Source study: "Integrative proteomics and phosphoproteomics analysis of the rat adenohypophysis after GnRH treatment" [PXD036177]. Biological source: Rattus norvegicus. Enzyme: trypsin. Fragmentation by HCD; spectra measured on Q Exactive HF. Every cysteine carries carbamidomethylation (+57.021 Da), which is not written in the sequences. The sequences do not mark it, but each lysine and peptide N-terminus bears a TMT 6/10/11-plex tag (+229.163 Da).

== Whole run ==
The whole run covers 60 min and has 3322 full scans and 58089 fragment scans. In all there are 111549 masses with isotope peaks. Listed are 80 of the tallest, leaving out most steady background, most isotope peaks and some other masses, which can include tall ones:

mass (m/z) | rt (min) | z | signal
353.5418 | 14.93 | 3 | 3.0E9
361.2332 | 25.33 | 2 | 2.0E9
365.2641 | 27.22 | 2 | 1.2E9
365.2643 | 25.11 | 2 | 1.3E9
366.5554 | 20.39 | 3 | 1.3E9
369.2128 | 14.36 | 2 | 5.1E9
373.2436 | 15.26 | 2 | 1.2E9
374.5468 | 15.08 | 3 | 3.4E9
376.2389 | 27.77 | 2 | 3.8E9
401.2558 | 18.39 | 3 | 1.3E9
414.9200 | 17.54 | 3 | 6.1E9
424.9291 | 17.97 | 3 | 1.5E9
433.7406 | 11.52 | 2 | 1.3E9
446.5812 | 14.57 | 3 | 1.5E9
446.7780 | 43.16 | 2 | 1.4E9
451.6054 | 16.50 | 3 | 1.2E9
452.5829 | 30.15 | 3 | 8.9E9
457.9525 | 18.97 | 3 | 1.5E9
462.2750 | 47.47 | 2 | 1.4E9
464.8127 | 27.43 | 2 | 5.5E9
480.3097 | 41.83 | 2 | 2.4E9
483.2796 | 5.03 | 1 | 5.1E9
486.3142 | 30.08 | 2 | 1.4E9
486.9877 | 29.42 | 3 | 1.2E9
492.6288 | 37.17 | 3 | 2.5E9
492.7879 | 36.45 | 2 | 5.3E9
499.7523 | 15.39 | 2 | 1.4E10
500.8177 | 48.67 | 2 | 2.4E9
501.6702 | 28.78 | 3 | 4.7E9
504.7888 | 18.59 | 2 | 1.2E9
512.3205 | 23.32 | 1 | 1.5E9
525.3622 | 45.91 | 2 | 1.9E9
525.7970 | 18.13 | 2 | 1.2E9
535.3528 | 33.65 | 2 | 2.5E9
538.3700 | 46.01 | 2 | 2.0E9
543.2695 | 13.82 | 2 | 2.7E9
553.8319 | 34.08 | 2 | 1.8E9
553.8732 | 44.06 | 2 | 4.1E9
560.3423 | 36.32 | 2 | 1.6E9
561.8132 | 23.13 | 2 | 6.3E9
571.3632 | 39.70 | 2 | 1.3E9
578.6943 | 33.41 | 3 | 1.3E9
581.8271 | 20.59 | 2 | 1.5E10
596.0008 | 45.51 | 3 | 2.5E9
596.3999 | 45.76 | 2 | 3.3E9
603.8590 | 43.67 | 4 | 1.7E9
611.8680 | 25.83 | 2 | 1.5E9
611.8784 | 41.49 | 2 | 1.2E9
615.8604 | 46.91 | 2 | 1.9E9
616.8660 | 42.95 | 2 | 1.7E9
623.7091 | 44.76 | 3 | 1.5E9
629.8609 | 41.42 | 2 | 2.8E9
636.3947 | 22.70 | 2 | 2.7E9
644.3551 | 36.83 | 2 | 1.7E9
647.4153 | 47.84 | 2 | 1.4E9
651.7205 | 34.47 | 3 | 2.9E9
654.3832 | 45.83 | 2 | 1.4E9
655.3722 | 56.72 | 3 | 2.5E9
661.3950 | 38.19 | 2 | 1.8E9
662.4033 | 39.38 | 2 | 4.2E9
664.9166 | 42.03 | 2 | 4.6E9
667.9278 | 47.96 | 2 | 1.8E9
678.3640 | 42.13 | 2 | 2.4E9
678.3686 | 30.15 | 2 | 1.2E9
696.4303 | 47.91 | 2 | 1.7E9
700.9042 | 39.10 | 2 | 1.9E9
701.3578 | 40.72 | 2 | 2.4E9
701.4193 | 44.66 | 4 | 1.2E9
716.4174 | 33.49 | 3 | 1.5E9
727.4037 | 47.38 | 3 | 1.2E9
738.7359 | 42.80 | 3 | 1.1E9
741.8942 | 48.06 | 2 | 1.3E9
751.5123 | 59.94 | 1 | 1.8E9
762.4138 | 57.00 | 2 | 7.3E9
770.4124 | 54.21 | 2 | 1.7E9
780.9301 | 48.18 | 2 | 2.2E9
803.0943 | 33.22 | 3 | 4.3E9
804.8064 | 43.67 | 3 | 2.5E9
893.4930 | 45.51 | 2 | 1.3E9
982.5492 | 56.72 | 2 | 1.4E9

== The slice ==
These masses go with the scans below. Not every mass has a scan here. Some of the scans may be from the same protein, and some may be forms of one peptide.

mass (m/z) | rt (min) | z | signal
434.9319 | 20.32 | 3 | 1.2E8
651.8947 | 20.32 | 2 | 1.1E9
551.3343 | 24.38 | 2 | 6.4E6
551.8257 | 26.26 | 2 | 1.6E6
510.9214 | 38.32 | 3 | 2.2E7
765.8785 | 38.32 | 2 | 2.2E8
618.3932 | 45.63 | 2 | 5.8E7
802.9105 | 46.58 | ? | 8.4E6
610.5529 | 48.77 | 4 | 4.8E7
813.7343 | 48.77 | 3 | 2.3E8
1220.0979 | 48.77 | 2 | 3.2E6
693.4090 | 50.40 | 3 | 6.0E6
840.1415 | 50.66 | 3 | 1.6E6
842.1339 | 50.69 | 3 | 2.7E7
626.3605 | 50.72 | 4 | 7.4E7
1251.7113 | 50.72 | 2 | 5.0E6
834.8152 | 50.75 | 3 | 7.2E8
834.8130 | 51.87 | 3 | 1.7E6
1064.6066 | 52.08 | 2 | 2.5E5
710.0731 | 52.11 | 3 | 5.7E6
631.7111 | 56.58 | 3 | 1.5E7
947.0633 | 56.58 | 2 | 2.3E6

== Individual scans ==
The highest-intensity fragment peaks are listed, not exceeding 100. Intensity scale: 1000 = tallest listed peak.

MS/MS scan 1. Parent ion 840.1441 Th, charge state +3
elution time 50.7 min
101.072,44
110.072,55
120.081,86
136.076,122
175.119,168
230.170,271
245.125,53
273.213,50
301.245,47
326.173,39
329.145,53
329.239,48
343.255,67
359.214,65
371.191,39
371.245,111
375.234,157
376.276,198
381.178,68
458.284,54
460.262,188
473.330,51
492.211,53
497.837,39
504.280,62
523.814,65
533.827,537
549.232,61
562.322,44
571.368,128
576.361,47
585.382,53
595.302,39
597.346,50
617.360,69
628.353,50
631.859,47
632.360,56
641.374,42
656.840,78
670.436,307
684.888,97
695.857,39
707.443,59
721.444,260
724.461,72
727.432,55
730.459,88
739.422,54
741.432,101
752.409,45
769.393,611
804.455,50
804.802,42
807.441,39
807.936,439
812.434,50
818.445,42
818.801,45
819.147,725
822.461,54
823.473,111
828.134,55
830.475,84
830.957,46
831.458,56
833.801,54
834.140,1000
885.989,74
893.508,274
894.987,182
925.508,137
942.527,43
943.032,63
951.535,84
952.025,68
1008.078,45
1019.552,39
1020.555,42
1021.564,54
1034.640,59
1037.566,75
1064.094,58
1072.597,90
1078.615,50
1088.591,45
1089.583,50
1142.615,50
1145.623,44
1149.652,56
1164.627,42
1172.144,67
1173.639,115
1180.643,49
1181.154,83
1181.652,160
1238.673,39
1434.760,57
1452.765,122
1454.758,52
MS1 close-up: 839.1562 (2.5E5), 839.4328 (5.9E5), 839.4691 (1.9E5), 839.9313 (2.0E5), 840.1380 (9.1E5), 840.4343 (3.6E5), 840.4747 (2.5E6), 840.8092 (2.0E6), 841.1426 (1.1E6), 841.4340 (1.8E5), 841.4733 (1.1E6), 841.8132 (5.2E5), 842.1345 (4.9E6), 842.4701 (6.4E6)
Peak annotations: no ion series assigned
Candidates: not identified

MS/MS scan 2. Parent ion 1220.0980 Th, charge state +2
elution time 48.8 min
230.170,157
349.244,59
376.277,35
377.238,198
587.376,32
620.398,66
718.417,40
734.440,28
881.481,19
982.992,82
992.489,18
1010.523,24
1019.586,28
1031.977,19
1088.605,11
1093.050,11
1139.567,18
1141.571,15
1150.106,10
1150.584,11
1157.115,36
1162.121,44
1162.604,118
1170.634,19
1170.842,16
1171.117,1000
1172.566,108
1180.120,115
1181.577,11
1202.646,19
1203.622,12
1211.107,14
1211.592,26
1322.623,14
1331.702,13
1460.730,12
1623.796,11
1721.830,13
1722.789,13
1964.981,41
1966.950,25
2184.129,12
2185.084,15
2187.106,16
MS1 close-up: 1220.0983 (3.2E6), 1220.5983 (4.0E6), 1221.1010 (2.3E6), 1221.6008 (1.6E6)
Peak annotations: y(1) 376.277, y(3) 620.398, y(4) 734.440, y(6) 1019.586, y(14)^2 1031.977, b(1) 377.238, b(3) 587.376, b(4) 718.417, b(5) 881.481, b(6) 1010.523, b(7) 1139.567, y(7)-98 1088.605, y(8)-98 1202.646, y(9)-98 1331.702, y(10)-98 1460.730, y(11)-98 1623.796, y(14)-98 1964.981, y(14)-98^2 982.992, b(9)-98 1322.623, b(12)-98 1721.830, a(1) 349.244, p-98^2 1171.117, p-17^2 1211.592, cleaved tag 230.170
Candidates: {"FPLMYEENS(+79.97)RENPFK": "secure"}
Protein: Secretogranin-2 (Scg2, P10362)

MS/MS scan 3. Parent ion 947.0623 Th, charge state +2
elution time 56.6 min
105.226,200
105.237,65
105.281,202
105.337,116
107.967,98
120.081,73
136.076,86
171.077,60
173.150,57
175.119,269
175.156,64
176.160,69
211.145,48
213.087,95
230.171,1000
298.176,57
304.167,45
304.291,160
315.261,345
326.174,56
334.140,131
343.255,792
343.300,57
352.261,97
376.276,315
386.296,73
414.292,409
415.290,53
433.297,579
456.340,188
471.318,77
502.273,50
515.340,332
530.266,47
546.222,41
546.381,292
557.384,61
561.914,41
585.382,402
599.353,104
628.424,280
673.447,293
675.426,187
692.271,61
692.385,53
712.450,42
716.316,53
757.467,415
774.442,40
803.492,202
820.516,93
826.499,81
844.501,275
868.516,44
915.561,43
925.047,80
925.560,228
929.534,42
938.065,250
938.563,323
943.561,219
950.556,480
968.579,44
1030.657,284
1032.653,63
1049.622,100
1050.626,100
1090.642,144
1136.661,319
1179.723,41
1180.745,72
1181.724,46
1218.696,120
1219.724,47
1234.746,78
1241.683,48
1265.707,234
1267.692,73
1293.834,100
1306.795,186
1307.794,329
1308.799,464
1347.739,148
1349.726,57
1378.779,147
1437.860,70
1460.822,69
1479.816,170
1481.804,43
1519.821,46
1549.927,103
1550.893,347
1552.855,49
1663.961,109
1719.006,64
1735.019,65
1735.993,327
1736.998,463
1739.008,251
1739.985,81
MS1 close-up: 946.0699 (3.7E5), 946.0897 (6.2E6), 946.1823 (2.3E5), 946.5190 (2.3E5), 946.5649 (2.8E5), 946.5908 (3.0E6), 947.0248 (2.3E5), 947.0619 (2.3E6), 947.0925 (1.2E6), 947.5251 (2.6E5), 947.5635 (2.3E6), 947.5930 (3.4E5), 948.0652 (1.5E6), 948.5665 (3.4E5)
Peak annotations: y(1) 376.276, y(2) 433.297, y(3) 546.381, y(4) 675.426, y(6) 950.556, y(7) 1049.622, y(8) 1136.661, y(9) 1265.707, y(10) 1378.779, y(11) 1479.816, b(1) 343.255, b(2) 414.292, b(3) 515.340, b(4) 628.424, b(5) 757.467, b(6) 844.501, b(7) 943.561, b(8) 1090.642, b(9) 1218.696, b(10) 1347.739, b(11) 1460.822, y(2)-18 415.290, b(7)-18 925.560, a(1) 315.261, a(2) 386.296, immonium F 120.081, cleaved tag 230.171, y(7)+i 1050.626
Candidates: {"LATLESVFQELGK": "secure"}
Protein: Secretogranin-2 (Scg2, P10362)

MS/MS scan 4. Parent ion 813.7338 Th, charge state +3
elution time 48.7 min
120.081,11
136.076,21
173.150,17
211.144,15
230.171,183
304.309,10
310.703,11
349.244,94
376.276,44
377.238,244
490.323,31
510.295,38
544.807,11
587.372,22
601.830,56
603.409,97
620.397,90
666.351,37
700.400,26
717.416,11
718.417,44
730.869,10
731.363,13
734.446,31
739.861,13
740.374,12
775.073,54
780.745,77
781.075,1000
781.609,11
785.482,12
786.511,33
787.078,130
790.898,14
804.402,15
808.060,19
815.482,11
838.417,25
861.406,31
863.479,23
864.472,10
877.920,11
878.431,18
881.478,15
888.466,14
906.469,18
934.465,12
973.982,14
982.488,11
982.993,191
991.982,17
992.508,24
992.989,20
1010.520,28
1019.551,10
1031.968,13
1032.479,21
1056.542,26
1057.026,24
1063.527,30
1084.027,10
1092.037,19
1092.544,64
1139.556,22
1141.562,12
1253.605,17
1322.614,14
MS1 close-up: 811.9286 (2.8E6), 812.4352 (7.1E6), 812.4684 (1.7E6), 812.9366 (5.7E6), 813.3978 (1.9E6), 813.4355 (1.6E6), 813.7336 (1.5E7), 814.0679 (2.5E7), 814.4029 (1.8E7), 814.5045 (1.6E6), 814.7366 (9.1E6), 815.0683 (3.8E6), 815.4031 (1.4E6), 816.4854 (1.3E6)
The same neutral mass as scan 2, in a different charge state and at about the same time. Shared peaks include that scan's b(4), b(5), b(6), b(7), y(1), y(3), y(4) and y(14)^2.
Peak annotations: y(1) 376.276, y(3) 620.397, y(3)^2 310.703, y(4) 734.446, y(5) 863.479, y(6)^2 510.295, y(14)^2 1031.968, b(1) 377.238, b(3) 587.372, b(4) 718.417, b(5) 881.478, b(6) 1010.520, b(7) 1139.556, b(8) 1253.605, b(14)^2 1032.479, y(4)-17 717.416, y(7)-98^2 544.807, y(8)-98^2 601.830, y(9)-98^2 666.351, y(10)-98^2 730.869, y(12)-98^2 877.920, y(13)-98^2 934.465, y(14)-98^2 982.993, b(4)-18 700.400, b(6)-18 992.508, b(9)-98 1322.614, b(10)-98^2 739.861, b(11)-98^2 804.402, a(1) 349.244, p-98^3 781.075, p-17^3 808.060, internal-PL 211.144, immonium F 120.081, immonium Y 136.076, cleaved tag 230.171
Candidates: {"FPLMYEENS(+79.97)RENPFK": "secure"}
Protein: Secretogranin-2 (Scg2, P10362)

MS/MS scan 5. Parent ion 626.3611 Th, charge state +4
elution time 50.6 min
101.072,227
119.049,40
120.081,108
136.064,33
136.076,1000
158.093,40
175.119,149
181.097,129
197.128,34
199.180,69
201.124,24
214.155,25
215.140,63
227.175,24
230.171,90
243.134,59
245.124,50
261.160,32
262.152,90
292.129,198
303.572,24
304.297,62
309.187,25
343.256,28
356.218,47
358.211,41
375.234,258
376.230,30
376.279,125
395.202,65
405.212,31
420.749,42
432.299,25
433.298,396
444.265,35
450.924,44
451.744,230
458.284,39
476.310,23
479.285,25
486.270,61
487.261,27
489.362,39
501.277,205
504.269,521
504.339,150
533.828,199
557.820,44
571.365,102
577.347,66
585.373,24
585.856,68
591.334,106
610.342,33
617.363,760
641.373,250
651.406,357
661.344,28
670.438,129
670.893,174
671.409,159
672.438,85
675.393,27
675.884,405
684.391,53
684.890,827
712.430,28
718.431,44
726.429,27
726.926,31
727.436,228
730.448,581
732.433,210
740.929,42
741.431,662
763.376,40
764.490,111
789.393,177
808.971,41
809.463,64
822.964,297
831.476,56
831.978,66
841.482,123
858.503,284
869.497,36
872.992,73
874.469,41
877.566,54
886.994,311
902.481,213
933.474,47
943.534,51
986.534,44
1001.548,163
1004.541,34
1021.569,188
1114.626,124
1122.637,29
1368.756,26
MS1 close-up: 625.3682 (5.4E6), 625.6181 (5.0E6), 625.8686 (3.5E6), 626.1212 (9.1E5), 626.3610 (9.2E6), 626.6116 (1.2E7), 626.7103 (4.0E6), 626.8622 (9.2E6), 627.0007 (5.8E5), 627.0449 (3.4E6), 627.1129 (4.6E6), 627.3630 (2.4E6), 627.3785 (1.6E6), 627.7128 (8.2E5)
Peak annotations: y(1) 175.119, y(2) 262.152, y(3) 375.234, y(5) 617.363, y(5)^2 309.187, y(6) 730.448, y(7) 858.503, y(8) 1021.569, b(1) 343.256, b(6)^2 476.310, b(7)^2 533.828, b(8)^2 577.347, b(9)^2 641.373, b(10)^2 684.890, b(11)^2 741.431, b(12)^2 822.964, b(13)^2 886.994, b(14)^2 943.534, y(1)-17 158.093, y(2)-17 245.124, y(3)-17 358.211, y(4)-18 486.270, y(6)-18 712.430, y(7)-17 841.482, y(7)-18^2 420.749, y(8)-17 1004.541, b(10)-18^2 675.884, b(11)-18^2 732.433, internal-LI-28 199.180, internal-SI 201.124, internal-LE-28 215.140, internal-LI 227.175, internal-LE 243.134, internal-YQ 292.129, internal-LIE 356.218, internal-IYQ 405.212, immonium Q 101.072, immonium Y 136.076, cleaved tag 230.171
Candidates: {"LLERPLDSQSIYQLIEISR": "secure"}
Protein: Secretogranin-2 (Scg2, P10362)
Likely also present: SQTDQLVLIFAGK, charge 3, m/z 626.71; its peaks: y(1) 376.279, y(2) 433.298, y(3) 504.339, y(4) 651.406, y(5) 764.490, b(5) 789.393, b(6) 902.481, b(7) 1001.548, b(8) 1114.626

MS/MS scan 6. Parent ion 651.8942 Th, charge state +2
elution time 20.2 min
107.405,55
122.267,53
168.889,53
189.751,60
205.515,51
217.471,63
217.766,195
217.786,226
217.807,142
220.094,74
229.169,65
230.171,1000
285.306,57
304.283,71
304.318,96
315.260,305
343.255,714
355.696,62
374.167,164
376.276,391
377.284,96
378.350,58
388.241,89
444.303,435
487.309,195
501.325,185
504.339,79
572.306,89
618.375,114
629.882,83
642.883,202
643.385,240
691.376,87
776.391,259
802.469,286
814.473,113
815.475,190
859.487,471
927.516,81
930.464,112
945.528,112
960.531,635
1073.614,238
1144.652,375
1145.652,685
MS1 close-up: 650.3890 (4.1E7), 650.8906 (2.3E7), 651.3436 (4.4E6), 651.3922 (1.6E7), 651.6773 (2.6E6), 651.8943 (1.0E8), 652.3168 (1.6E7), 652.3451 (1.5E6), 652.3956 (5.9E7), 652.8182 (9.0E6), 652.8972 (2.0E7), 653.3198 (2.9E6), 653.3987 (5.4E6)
Peak annotations: y(1) 376.276, y(2) 504.339, y(3) 618.375, y(5) 802.469, y(6) 859.487, y(7) 960.531, b(1) 343.255, b(2) 444.303, b(3) 501.325, b(7) 927.516, y(2)-17 487.309, a(1) 315.260, p-18^2 642.883, p-17^2 643.385, cleaved tag 230.171
Candidates: {"LTGPSNQK": "secure"}
Protein: Secretogranin-2 (Scg2, P10362)

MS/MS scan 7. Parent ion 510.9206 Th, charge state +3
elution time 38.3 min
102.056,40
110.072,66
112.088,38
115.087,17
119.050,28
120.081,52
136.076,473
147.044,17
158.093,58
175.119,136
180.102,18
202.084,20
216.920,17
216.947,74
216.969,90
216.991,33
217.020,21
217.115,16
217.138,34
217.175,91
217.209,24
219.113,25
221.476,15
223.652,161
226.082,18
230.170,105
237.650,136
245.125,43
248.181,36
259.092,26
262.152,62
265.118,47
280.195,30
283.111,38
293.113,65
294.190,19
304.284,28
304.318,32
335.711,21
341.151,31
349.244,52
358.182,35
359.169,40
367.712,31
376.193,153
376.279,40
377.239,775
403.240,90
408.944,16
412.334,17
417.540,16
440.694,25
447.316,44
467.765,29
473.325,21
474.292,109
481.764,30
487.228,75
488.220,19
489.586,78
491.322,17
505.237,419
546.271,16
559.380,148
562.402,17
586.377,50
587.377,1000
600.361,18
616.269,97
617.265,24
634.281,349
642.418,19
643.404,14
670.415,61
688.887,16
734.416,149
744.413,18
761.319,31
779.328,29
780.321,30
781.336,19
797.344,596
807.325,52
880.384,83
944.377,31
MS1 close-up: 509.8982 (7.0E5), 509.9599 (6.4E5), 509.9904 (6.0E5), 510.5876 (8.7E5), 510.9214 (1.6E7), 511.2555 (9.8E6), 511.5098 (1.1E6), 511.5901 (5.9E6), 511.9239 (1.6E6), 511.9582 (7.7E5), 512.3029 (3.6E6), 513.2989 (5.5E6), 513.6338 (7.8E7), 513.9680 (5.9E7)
Peak annotations: y(1) 175.119, y(2) 262.152, y(3) 376.193, y(4) 505.237, y(5) 634.281, y(6) 797.344, y(7) 944.377, b(1) 377.239, b(2) 474.292, b(3) 587.377, b(4) 734.416, y(1)-17 158.093, y(2)-17 245.125, y(3)-18 358.182, y(3)-17 359.169, y(4)-18 487.228, y(5)-18 616.269, y(6)-18 779.328, y(6)-17 780.321, y(7)-64 880.384, b(4)-64 670.415, a(1) 349.244, a(3) 559.380, p-64^3 489.586, internal-NS 202.084, internal-EE 259.092, internal-YE-28 265.118, internal-YE 293.113, immonium E 102.056, immonium R-17 112.088, immonium F 120.081, immonium Y 136.076, cleaved tag 230.170
Candidates: {"FPLM(+15.99)YEENSR": "secure"}
Protein: Secretogranin-2 (Scg2, P10362)

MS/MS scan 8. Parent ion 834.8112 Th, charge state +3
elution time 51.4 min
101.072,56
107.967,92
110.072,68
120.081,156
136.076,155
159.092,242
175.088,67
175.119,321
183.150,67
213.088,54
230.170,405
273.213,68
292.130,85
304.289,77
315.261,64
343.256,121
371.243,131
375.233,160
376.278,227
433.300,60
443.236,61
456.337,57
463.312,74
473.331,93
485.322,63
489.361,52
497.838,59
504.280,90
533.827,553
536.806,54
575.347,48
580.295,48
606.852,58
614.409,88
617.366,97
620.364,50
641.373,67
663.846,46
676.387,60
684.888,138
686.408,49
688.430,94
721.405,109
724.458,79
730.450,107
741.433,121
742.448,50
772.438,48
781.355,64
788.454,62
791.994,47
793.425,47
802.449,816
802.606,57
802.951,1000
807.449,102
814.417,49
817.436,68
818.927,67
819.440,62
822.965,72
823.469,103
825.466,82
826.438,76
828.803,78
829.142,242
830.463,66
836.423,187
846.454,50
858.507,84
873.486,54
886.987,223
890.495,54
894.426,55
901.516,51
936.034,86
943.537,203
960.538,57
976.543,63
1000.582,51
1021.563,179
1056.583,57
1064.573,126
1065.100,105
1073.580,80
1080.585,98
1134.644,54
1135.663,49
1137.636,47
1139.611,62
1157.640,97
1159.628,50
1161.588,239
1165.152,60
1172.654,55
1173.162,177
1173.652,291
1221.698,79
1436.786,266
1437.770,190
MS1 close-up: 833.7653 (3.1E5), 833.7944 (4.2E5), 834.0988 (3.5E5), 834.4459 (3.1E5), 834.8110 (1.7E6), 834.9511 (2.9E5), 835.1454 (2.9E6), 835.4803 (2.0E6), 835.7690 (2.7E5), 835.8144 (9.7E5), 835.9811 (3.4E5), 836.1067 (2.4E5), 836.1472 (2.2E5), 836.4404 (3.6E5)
Same neutral mass as scan 5, at another charge. Shared peaks include scan 5's b(13)^2, b(14)^2, y(1), y(3), y(5), y(6), y(7) and y(8).
Peak annotations: y(1) 175.119, y(3) 375.233, y(4) 504.280, y(5) 617.366, y(6) 730.450, y(7) 858.507, y(8) 1021.563, y(9) 1134.644, y(10) 1221.698, y(12) 1436.786, y(18)^2 1080.585, b(1) 343.256, b(2) 456.337, b(4)^2 371.243, b(7)^2 533.827, b(9)^2 641.373, b(10)^2 684.888, b(11)^2 741.433, b(12)^2 822.965, b(13)^2 886.987, b(14)^2 943.537, b(4)-17 724.458, b(8)-18 1135.663, b(10)-17^2 676.387, a(1) 315.261, p-18^3 828.803, p-17^3 829.142, immonium Q 101.072, immonium Y 136.076, cleaved tag 230.170, b(12)^2+i 823.469
Candidates: {"LLERPLDSQSIYQLIEISR": "secure"}
Protein: Secretogranin-2 (Scg2, P10362)

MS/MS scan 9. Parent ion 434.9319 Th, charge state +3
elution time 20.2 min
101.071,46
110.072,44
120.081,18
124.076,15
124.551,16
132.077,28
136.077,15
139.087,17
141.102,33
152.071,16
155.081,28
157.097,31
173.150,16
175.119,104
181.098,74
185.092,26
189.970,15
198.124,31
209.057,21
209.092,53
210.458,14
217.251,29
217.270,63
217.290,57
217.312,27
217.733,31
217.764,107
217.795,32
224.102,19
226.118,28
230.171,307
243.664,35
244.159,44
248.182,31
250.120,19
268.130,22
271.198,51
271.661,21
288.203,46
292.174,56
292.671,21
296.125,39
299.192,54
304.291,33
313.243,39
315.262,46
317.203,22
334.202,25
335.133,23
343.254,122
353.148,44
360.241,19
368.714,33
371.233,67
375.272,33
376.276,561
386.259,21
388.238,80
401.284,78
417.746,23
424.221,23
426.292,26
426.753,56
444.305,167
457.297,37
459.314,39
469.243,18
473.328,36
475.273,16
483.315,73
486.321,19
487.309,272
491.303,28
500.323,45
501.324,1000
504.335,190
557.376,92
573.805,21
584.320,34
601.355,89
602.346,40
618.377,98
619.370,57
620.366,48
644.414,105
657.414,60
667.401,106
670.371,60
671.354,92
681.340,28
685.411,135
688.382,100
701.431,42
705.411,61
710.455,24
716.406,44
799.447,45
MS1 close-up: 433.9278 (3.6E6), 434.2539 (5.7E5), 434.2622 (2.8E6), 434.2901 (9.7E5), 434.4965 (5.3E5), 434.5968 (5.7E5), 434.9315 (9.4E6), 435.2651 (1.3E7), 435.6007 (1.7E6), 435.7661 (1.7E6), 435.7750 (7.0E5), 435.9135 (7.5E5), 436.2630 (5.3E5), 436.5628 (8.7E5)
The same neutral mass as scan 6, in a different charge state and at about the same time. The peaks in common include scan 6's b(1), b(2), b(3), y(1), y(2) and y(3).
Peak annotations: y(1) 376.276, y(2) 504.335, y(3) 618.377, y(4) 705.411, b(1) 343.254, b(2) 444.305, b(3) 501.324, b(5) 685.411, b(6) 799.447, y(2)-18 486.321, y(2)-17 487.309, y(2)-17^2 244.159, y(3)-17 601.355, y(4)-17 688.382, b(2)-18 426.292, b(3)-18 483.315, b(5)-18 667.401, a(1) 315.262, a(3) 473.328, a(5) 657.414, internal-GP 155.081, internal-PS-28 157.097, internal-PS 185.092, immonium Q 101.071, cleaved tag 230.171
Candidates: {"LTGPSNQK": "secure"}
Protein: Secretogranin-2 (Scg2, P10362)

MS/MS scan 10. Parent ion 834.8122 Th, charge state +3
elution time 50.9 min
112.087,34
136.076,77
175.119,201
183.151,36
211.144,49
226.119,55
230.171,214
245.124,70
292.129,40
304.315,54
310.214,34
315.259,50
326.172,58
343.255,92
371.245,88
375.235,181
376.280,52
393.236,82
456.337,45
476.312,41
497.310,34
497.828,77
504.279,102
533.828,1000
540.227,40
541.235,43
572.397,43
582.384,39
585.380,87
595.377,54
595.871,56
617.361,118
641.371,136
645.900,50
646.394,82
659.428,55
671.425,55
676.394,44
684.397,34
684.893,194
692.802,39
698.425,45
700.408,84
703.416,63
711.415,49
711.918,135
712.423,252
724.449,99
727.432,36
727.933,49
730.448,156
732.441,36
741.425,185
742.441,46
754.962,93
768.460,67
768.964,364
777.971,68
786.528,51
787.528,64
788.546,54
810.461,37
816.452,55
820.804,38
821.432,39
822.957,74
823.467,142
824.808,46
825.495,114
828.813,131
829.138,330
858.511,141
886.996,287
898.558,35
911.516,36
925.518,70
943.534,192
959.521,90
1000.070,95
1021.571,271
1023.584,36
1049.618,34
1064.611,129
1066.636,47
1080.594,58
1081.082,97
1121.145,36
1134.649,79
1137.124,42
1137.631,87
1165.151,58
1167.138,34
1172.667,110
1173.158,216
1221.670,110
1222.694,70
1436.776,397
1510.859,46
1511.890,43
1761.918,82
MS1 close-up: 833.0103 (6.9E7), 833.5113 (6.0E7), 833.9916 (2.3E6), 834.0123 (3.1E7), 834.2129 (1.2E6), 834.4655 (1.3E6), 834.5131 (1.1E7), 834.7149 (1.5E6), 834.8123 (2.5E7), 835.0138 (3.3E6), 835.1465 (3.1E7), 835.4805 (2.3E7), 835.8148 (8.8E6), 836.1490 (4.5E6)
Same neutral mass as scan 5, at another charge and at about the same time. Recurring here: that scan's b(13)^2, b(14)^2, y(1), y(3), y(5), y(6), y(7) and y(8).
Peak annotations: y(1) 175.119, y(3) 375.235, y(4) 504.279, y(5) 617.361, y(6) 730.448, y(7) 858.511, y(8) 1021.571, y(9) 1134.649, y(10) 1221.670, y(12) 1436.776, y(15) 1761.918, y(16)^2 959.521, y(18)^2 1080.594, b(1) 343.255, b(2) 456.337, b(3) 585.380, b(4)^2 371.245, b(6)^2 476.312, b(7) 1066.636, b(7)^2 533.828, b(9)^2 641.371, b(10)^2 684.893, b(11)^2 741.425, b(12)^2 822.957, b(13)^2 886.996, b(14)^2 943.534, b(15)^2 1000.070, b(16)^2 1064.611, b(17)^2 1121.145, y(2)-17 245.124, y(6)-18 712.423, b(4)-17 724.449, b(7)-17 1049.618, a(1) 315.259, p-18^3 828.813, p-17^3 829.138, internal-PL-28 183.151, internal-PL 211.144, internal-YQ 292.129, internal-PLD 326.172, immonium R-17 112.087, immonium Y 136.076, cleaved tag 230.171
Candidates: {"LLERPLDSQSIYQLIEISR": "secure"}
Protein: Secretogranin-2 (Scg2, P10362)

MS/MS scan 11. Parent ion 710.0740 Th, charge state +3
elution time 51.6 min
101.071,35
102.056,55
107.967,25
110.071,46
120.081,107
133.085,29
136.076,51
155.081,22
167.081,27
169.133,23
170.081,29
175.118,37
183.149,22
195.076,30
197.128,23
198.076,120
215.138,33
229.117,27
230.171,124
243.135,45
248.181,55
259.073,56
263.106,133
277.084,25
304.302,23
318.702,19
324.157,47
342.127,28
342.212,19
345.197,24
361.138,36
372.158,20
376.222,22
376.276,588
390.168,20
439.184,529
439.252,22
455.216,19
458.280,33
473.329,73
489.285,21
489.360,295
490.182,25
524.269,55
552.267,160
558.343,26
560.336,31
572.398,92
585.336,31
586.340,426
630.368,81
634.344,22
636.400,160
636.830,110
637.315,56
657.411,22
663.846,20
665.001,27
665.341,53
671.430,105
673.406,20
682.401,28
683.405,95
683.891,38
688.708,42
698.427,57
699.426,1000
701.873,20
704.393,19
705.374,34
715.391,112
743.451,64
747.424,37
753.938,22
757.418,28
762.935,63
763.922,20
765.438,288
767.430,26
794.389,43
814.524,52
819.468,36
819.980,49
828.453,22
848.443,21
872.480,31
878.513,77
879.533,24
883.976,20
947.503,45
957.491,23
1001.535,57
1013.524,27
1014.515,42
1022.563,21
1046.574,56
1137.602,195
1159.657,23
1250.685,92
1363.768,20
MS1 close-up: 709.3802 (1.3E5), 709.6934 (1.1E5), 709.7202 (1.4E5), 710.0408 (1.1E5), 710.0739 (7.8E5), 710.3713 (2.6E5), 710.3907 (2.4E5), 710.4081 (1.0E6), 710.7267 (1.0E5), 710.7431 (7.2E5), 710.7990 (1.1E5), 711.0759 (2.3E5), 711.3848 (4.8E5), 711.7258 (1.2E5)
Peak annotations: y(1) 376.276, y(2) 489.360, y(3) 636.400, y(3)^2 318.702, y(4) 765.438, y(10)^2 715.391, b(1) 345.197, b(2) 458.280, b(3) 586.340, b(4) 699.426, b(7) 1022.563, b(8) 1137.602, b(9) 1250.685, b(10) 1363.768, y(3)-64 572.398, y(4)-18 747.424, y(5)-64 814.524, y(11)-18^2 762.935, b(4)-17 682.401, a(3) 558.343, a(4) 671.430, p-17^3 704.393, internal-IE-28 215.138, internal-DL 229.117, internal-IE 243.135, internal-EM(+15.99)-18 259.073, internal-EM(+15.99) 277.084, internal-PPE 324.157, internal-PED 342.127, internal-IEM(+15.99)-18 372.158, internal-IEM(+15.99) 390.168, internal-PPED 439.184, internal-PEDL 455.216, internal-PPEDL 552.267, immonium Q 101.071, immonium E 102.056, cleaved tag 230.171
Candidates: {"N(+0.98)LQIPPEDLIEM(+15.99)LK": "secure"}
Protein: Secretogranin-2 (Scg2, P10362)

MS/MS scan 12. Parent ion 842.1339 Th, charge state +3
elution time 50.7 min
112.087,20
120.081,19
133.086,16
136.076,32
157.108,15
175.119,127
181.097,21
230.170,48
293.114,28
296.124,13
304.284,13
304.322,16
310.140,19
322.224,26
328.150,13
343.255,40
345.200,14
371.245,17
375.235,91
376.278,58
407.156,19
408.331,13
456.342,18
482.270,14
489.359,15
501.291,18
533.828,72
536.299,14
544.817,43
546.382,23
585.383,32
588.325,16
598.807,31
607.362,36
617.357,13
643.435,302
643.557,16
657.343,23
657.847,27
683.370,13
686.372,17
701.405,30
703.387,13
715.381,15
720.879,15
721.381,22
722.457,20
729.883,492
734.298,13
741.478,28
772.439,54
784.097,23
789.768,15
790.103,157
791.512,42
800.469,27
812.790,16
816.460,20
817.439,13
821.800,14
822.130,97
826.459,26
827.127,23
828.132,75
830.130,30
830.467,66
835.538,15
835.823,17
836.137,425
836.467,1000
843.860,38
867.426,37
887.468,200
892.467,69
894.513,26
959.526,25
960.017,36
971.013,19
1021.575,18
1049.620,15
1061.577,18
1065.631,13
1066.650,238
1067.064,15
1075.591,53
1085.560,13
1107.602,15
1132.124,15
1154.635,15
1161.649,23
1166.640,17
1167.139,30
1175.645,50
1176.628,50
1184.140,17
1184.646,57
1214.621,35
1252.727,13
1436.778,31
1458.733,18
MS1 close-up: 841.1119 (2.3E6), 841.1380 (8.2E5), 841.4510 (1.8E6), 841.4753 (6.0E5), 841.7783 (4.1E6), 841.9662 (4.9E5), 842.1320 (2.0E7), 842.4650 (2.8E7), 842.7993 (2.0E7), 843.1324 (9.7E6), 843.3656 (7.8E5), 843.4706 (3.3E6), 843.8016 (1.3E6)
Peak annotations: no ion series assigned
Candidates: unassigned

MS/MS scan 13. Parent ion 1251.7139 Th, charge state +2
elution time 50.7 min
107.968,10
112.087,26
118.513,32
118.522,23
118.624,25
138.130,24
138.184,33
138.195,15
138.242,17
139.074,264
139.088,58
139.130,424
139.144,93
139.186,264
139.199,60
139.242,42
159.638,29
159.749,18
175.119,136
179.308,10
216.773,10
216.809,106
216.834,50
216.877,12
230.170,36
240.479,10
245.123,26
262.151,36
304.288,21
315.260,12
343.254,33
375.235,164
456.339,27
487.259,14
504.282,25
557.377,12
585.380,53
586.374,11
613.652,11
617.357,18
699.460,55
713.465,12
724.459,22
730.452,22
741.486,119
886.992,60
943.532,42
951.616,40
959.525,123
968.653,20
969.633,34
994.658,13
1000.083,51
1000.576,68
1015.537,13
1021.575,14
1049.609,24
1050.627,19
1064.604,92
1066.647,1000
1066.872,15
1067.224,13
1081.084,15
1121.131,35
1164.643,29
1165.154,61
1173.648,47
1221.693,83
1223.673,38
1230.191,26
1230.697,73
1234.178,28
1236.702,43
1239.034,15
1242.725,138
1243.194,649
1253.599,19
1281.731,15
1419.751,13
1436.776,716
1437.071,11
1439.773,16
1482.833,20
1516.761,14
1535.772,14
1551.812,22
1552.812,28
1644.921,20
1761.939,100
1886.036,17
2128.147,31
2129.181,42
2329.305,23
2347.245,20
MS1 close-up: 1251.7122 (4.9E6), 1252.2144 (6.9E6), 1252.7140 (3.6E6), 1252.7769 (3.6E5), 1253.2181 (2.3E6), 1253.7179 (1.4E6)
Same neutral mass as scan 8, at another charge. Shared peaks include scan 8's y(1), y(3), y(4), y(5), y(6), y(8), y(10) and y(12).
Peak annotations: y(1) 175.119, y(2) 262.151, y(3) 375.235, y(4) 504.282, y(5) 617.357, y(6) 730.452, y(8) 1021.575, y(10) 1221.693, y(12) 1436.776, y(13) 1551.812, y(15) 1761.939, y(16)^2 959.525, b(1) 343.254, b(2) 456.339, b(3) 585.380, b(4) 741.486, b(6) 951.616, b(7) 1066.647, b(9) 1281.731, b(12) 1644.921, b(13)^2 886.992, b(14) 1886.036, b(14)^2 943.532, b(15)^2 1000.083, b(16) 2128.147, b(16)^2 1064.604, b(17)^2 1121.131, b(18)^2 1164.643, y(2)-17 245.123, y(4)-17 487.259, y(12)-17 1419.751, y(17)-17^2 1015.537, b(4)-17 724.459, b(7)-17 1049.609, a(1) 315.260, a(3) 557.377, p-18^2 1242.725, p-17^2 1243.194, immonium R-17 112.087, cleaved tag 230.170, b(15)^2+i 1000.576, b(18)^2+i 1165.154, y(13)+i 1552.812
Candidates: {"LLERPLDSQSIYQLIEISR": "secure"}
Protein: Secretogranin-2 (Scg2, P10362)

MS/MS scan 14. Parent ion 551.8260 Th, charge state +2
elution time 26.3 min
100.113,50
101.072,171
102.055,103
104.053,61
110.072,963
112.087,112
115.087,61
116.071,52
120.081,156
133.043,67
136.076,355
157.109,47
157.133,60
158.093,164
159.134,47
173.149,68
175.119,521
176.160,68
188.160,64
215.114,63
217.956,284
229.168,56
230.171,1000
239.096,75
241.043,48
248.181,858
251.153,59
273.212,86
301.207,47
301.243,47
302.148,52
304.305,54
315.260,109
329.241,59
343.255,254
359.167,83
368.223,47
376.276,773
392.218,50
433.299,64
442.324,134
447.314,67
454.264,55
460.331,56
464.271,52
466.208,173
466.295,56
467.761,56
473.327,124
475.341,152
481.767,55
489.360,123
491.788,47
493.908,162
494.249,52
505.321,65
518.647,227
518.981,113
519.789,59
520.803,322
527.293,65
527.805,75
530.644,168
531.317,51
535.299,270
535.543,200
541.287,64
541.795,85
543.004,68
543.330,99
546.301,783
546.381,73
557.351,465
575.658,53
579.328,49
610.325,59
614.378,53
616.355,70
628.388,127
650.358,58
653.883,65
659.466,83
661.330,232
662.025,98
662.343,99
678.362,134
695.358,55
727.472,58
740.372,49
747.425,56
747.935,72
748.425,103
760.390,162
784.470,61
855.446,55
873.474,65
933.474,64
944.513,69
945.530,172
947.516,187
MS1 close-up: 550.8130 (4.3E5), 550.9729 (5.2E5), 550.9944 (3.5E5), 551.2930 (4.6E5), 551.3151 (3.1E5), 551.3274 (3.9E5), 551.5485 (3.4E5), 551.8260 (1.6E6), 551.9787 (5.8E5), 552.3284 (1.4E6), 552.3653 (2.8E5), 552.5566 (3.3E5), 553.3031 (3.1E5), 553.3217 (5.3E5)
Peak annotations: y(1) 175.119, y(6) 546.301, y(7) 661.330, y(8) 760.390, b(1) 343.255, b(2) 442.324, b(3) 557.351, b(4) 628.388, y(1)-18 157.109, y(1)-17 158.093, y(2)-17 215.114, y(3)-17 302.148, y(4)-17 359.167, a(1) 315.260, immonium R-17 112.087, cleaved tag 230.171
Candidates: {"LVN(+0.98)AVGSGR": "secure"}
Protein: Secretogranin-2 (Scg2, P10362)

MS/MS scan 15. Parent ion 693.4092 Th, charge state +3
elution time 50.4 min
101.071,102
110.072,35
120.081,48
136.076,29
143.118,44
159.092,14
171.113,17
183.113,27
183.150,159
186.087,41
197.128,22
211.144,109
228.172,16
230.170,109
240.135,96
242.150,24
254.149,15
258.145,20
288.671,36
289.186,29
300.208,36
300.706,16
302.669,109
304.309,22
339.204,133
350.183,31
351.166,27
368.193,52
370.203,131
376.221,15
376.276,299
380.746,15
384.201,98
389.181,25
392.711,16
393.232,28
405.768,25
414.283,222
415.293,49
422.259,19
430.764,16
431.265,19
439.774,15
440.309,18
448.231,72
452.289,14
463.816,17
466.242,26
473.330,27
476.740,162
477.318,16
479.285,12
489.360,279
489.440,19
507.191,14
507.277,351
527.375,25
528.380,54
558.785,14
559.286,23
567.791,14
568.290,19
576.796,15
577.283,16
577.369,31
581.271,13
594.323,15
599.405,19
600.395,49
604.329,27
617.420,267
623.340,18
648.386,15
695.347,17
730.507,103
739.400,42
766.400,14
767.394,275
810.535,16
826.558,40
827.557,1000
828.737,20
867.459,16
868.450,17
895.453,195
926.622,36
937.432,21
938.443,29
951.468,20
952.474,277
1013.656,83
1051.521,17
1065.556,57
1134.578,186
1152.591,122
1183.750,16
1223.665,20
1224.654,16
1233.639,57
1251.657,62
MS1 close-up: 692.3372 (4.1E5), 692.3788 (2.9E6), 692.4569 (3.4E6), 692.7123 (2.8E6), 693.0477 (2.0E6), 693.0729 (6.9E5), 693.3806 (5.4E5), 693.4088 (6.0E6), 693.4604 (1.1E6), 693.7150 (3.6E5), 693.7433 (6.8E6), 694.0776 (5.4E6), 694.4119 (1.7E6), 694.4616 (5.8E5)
Peak annotations: y(1) 376.276, y(2) 489.360, y(3) 617.420, y(4) 730.507, y(5) 827.557, y(5)^2 414.283, y(6) 926.622, y(6)^2 463.816, y(7) 1013.656, b(1) 393.232, b(2) 507.277, b(3) 604.329, b(4) 767.394, b(5) 895.453, b(6) 952.474, b(7) 1065.556, b(8) 1152.591, b(9) 1251.657, y(3)-18 599.405, y(3)-17 600.395, y(5)-17 810.535, y(5)-17^2 405.768, b(8)-18 1134.578, b(9)-18 1233.639, a(2) 479.285, a(4) 739.400, a(5) 867.459, a(9) 1223.665, internal-GI-28 143.118, internal-GI 171.113, internal-PL-28 183.150, internal-QG 186.087, internal-VP 197.128, internal-PL 211.144, internal-GIS-18 240.135, internal-LQ 242.150, internal-GIS 258.145, internal-PLQ 339.204, internal-PYQ 389.181, internal-PLQL 452.289, internal-PYQGI 559.286, immonium Q 101.071, immonium Y 136.076, cleaved tag 230.170
Candidates: {"YNPYQGISVPLQLK": "secure"}
Protein: Secretogranin-2 (Scg2, P10362)

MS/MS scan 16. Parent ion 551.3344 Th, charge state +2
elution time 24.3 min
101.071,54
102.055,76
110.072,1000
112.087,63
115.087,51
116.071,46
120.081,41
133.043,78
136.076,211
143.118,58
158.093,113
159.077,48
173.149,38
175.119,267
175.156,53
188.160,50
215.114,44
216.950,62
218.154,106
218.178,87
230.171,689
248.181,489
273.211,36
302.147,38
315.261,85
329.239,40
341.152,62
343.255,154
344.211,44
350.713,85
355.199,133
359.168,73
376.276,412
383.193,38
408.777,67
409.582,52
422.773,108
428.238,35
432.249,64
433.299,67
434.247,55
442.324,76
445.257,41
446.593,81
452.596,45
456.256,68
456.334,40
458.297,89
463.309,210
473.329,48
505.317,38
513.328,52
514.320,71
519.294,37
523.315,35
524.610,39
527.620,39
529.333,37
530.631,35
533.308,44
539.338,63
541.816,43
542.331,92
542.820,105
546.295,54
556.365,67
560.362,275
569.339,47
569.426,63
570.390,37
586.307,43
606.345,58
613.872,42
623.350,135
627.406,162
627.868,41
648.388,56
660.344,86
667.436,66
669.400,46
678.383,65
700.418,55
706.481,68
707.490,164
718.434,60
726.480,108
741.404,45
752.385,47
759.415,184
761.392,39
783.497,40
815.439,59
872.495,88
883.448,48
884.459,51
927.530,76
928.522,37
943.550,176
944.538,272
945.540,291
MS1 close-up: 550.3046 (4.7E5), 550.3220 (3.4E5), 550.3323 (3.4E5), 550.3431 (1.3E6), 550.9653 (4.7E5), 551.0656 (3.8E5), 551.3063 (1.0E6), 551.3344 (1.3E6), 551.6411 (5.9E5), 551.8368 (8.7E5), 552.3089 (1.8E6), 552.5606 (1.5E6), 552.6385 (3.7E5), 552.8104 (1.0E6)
Compared with scan 14, the neutral mass is about 0.98 Da lighter. Shared peaks include scan 14's b(1), b(2), y(1) and y(6). Moved by the same mass: that scan's b(3) to 556.365, b(4) to 627.406, y(7) to 660.344, y(8) to 759.415.
Peak annotations: y(1) 175.119, y(6) 546.295, y(7) 660.344, y(8) 759.415, b(1) 343.255, b(2) 442.324, b(3) 556.365, b(4) 627.406, b(5) 726.480, b(6) 783.497, b(8) 927.530, y(1)-17 158.093, y(2)-17 215.114, y(3)-17 302.147, y(4)-17 359.168, y(8)-18 741.404, b(3)-17 539.338, a(1) 315.261, p-18^2 542.331, p-17^2 542.820, immonium R-17 112.087, cleaved tag 230.171
Candidates: {"LVNAVGSGR": "secure"}
Protein: Secretogranin-2 (Scg2, P10362)

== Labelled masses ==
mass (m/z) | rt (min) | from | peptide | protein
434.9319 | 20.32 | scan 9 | LTGPSNQK | Scg2
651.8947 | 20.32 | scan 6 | LTGPSNQK | Scg2
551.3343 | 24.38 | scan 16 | LVNAVGSGR | Scg2
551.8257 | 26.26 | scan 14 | LVN(+0.98)AVGSGR | Scg2
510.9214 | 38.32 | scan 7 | FPLM(+15.99)YEENSR | Scg2
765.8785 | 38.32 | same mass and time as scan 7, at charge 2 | FPLM(+15.99)YEENSR | Scg2
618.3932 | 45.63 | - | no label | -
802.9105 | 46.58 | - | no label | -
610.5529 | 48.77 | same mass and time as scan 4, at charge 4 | FPLMYEENS(+79.97)RENPFK | Scg2
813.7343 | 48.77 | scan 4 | FPLMYEENS(+79.97)RENPFK | Scg2
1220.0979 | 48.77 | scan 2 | FPLMYEENS(+79.97)RENPFK | Scg2
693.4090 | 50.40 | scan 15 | YNPYQGISVPLQLK | Scg2
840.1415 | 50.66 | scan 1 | no label | -
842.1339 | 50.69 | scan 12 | no label | -
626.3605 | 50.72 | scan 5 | LLERPLDSQSIYQLIEISR | Scg2
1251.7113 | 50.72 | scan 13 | LLERPLDSQSIYQLIEISR | Scg2
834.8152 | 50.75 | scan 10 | LLERPLDSQSIYQLIEISR | Scg2
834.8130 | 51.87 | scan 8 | LLERPLDSQSIYQLIEISR | Scg2
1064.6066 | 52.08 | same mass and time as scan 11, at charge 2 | N(+0.98)LQIPPEDLIEM(+15.99)LK | Scg2
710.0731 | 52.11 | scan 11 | N(+0.98)LQIPPEDLIEM(+15.99)LK | Scg2
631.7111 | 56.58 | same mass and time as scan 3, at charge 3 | LATLESVFQELGK | Scg2
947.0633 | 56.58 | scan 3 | LATLESVFQELGK | Scg2

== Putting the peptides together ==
- Scans 2, 3, 4, 5, 6, 7, 8, 9, 10, 11, 13, 14, 15 and 16: 8 peptides of Secretogranin-2 (Scg2, P10362). These scans cover residues 78-91, 168-182, 197-217, 319-327 and 340-372 of its 619 residues.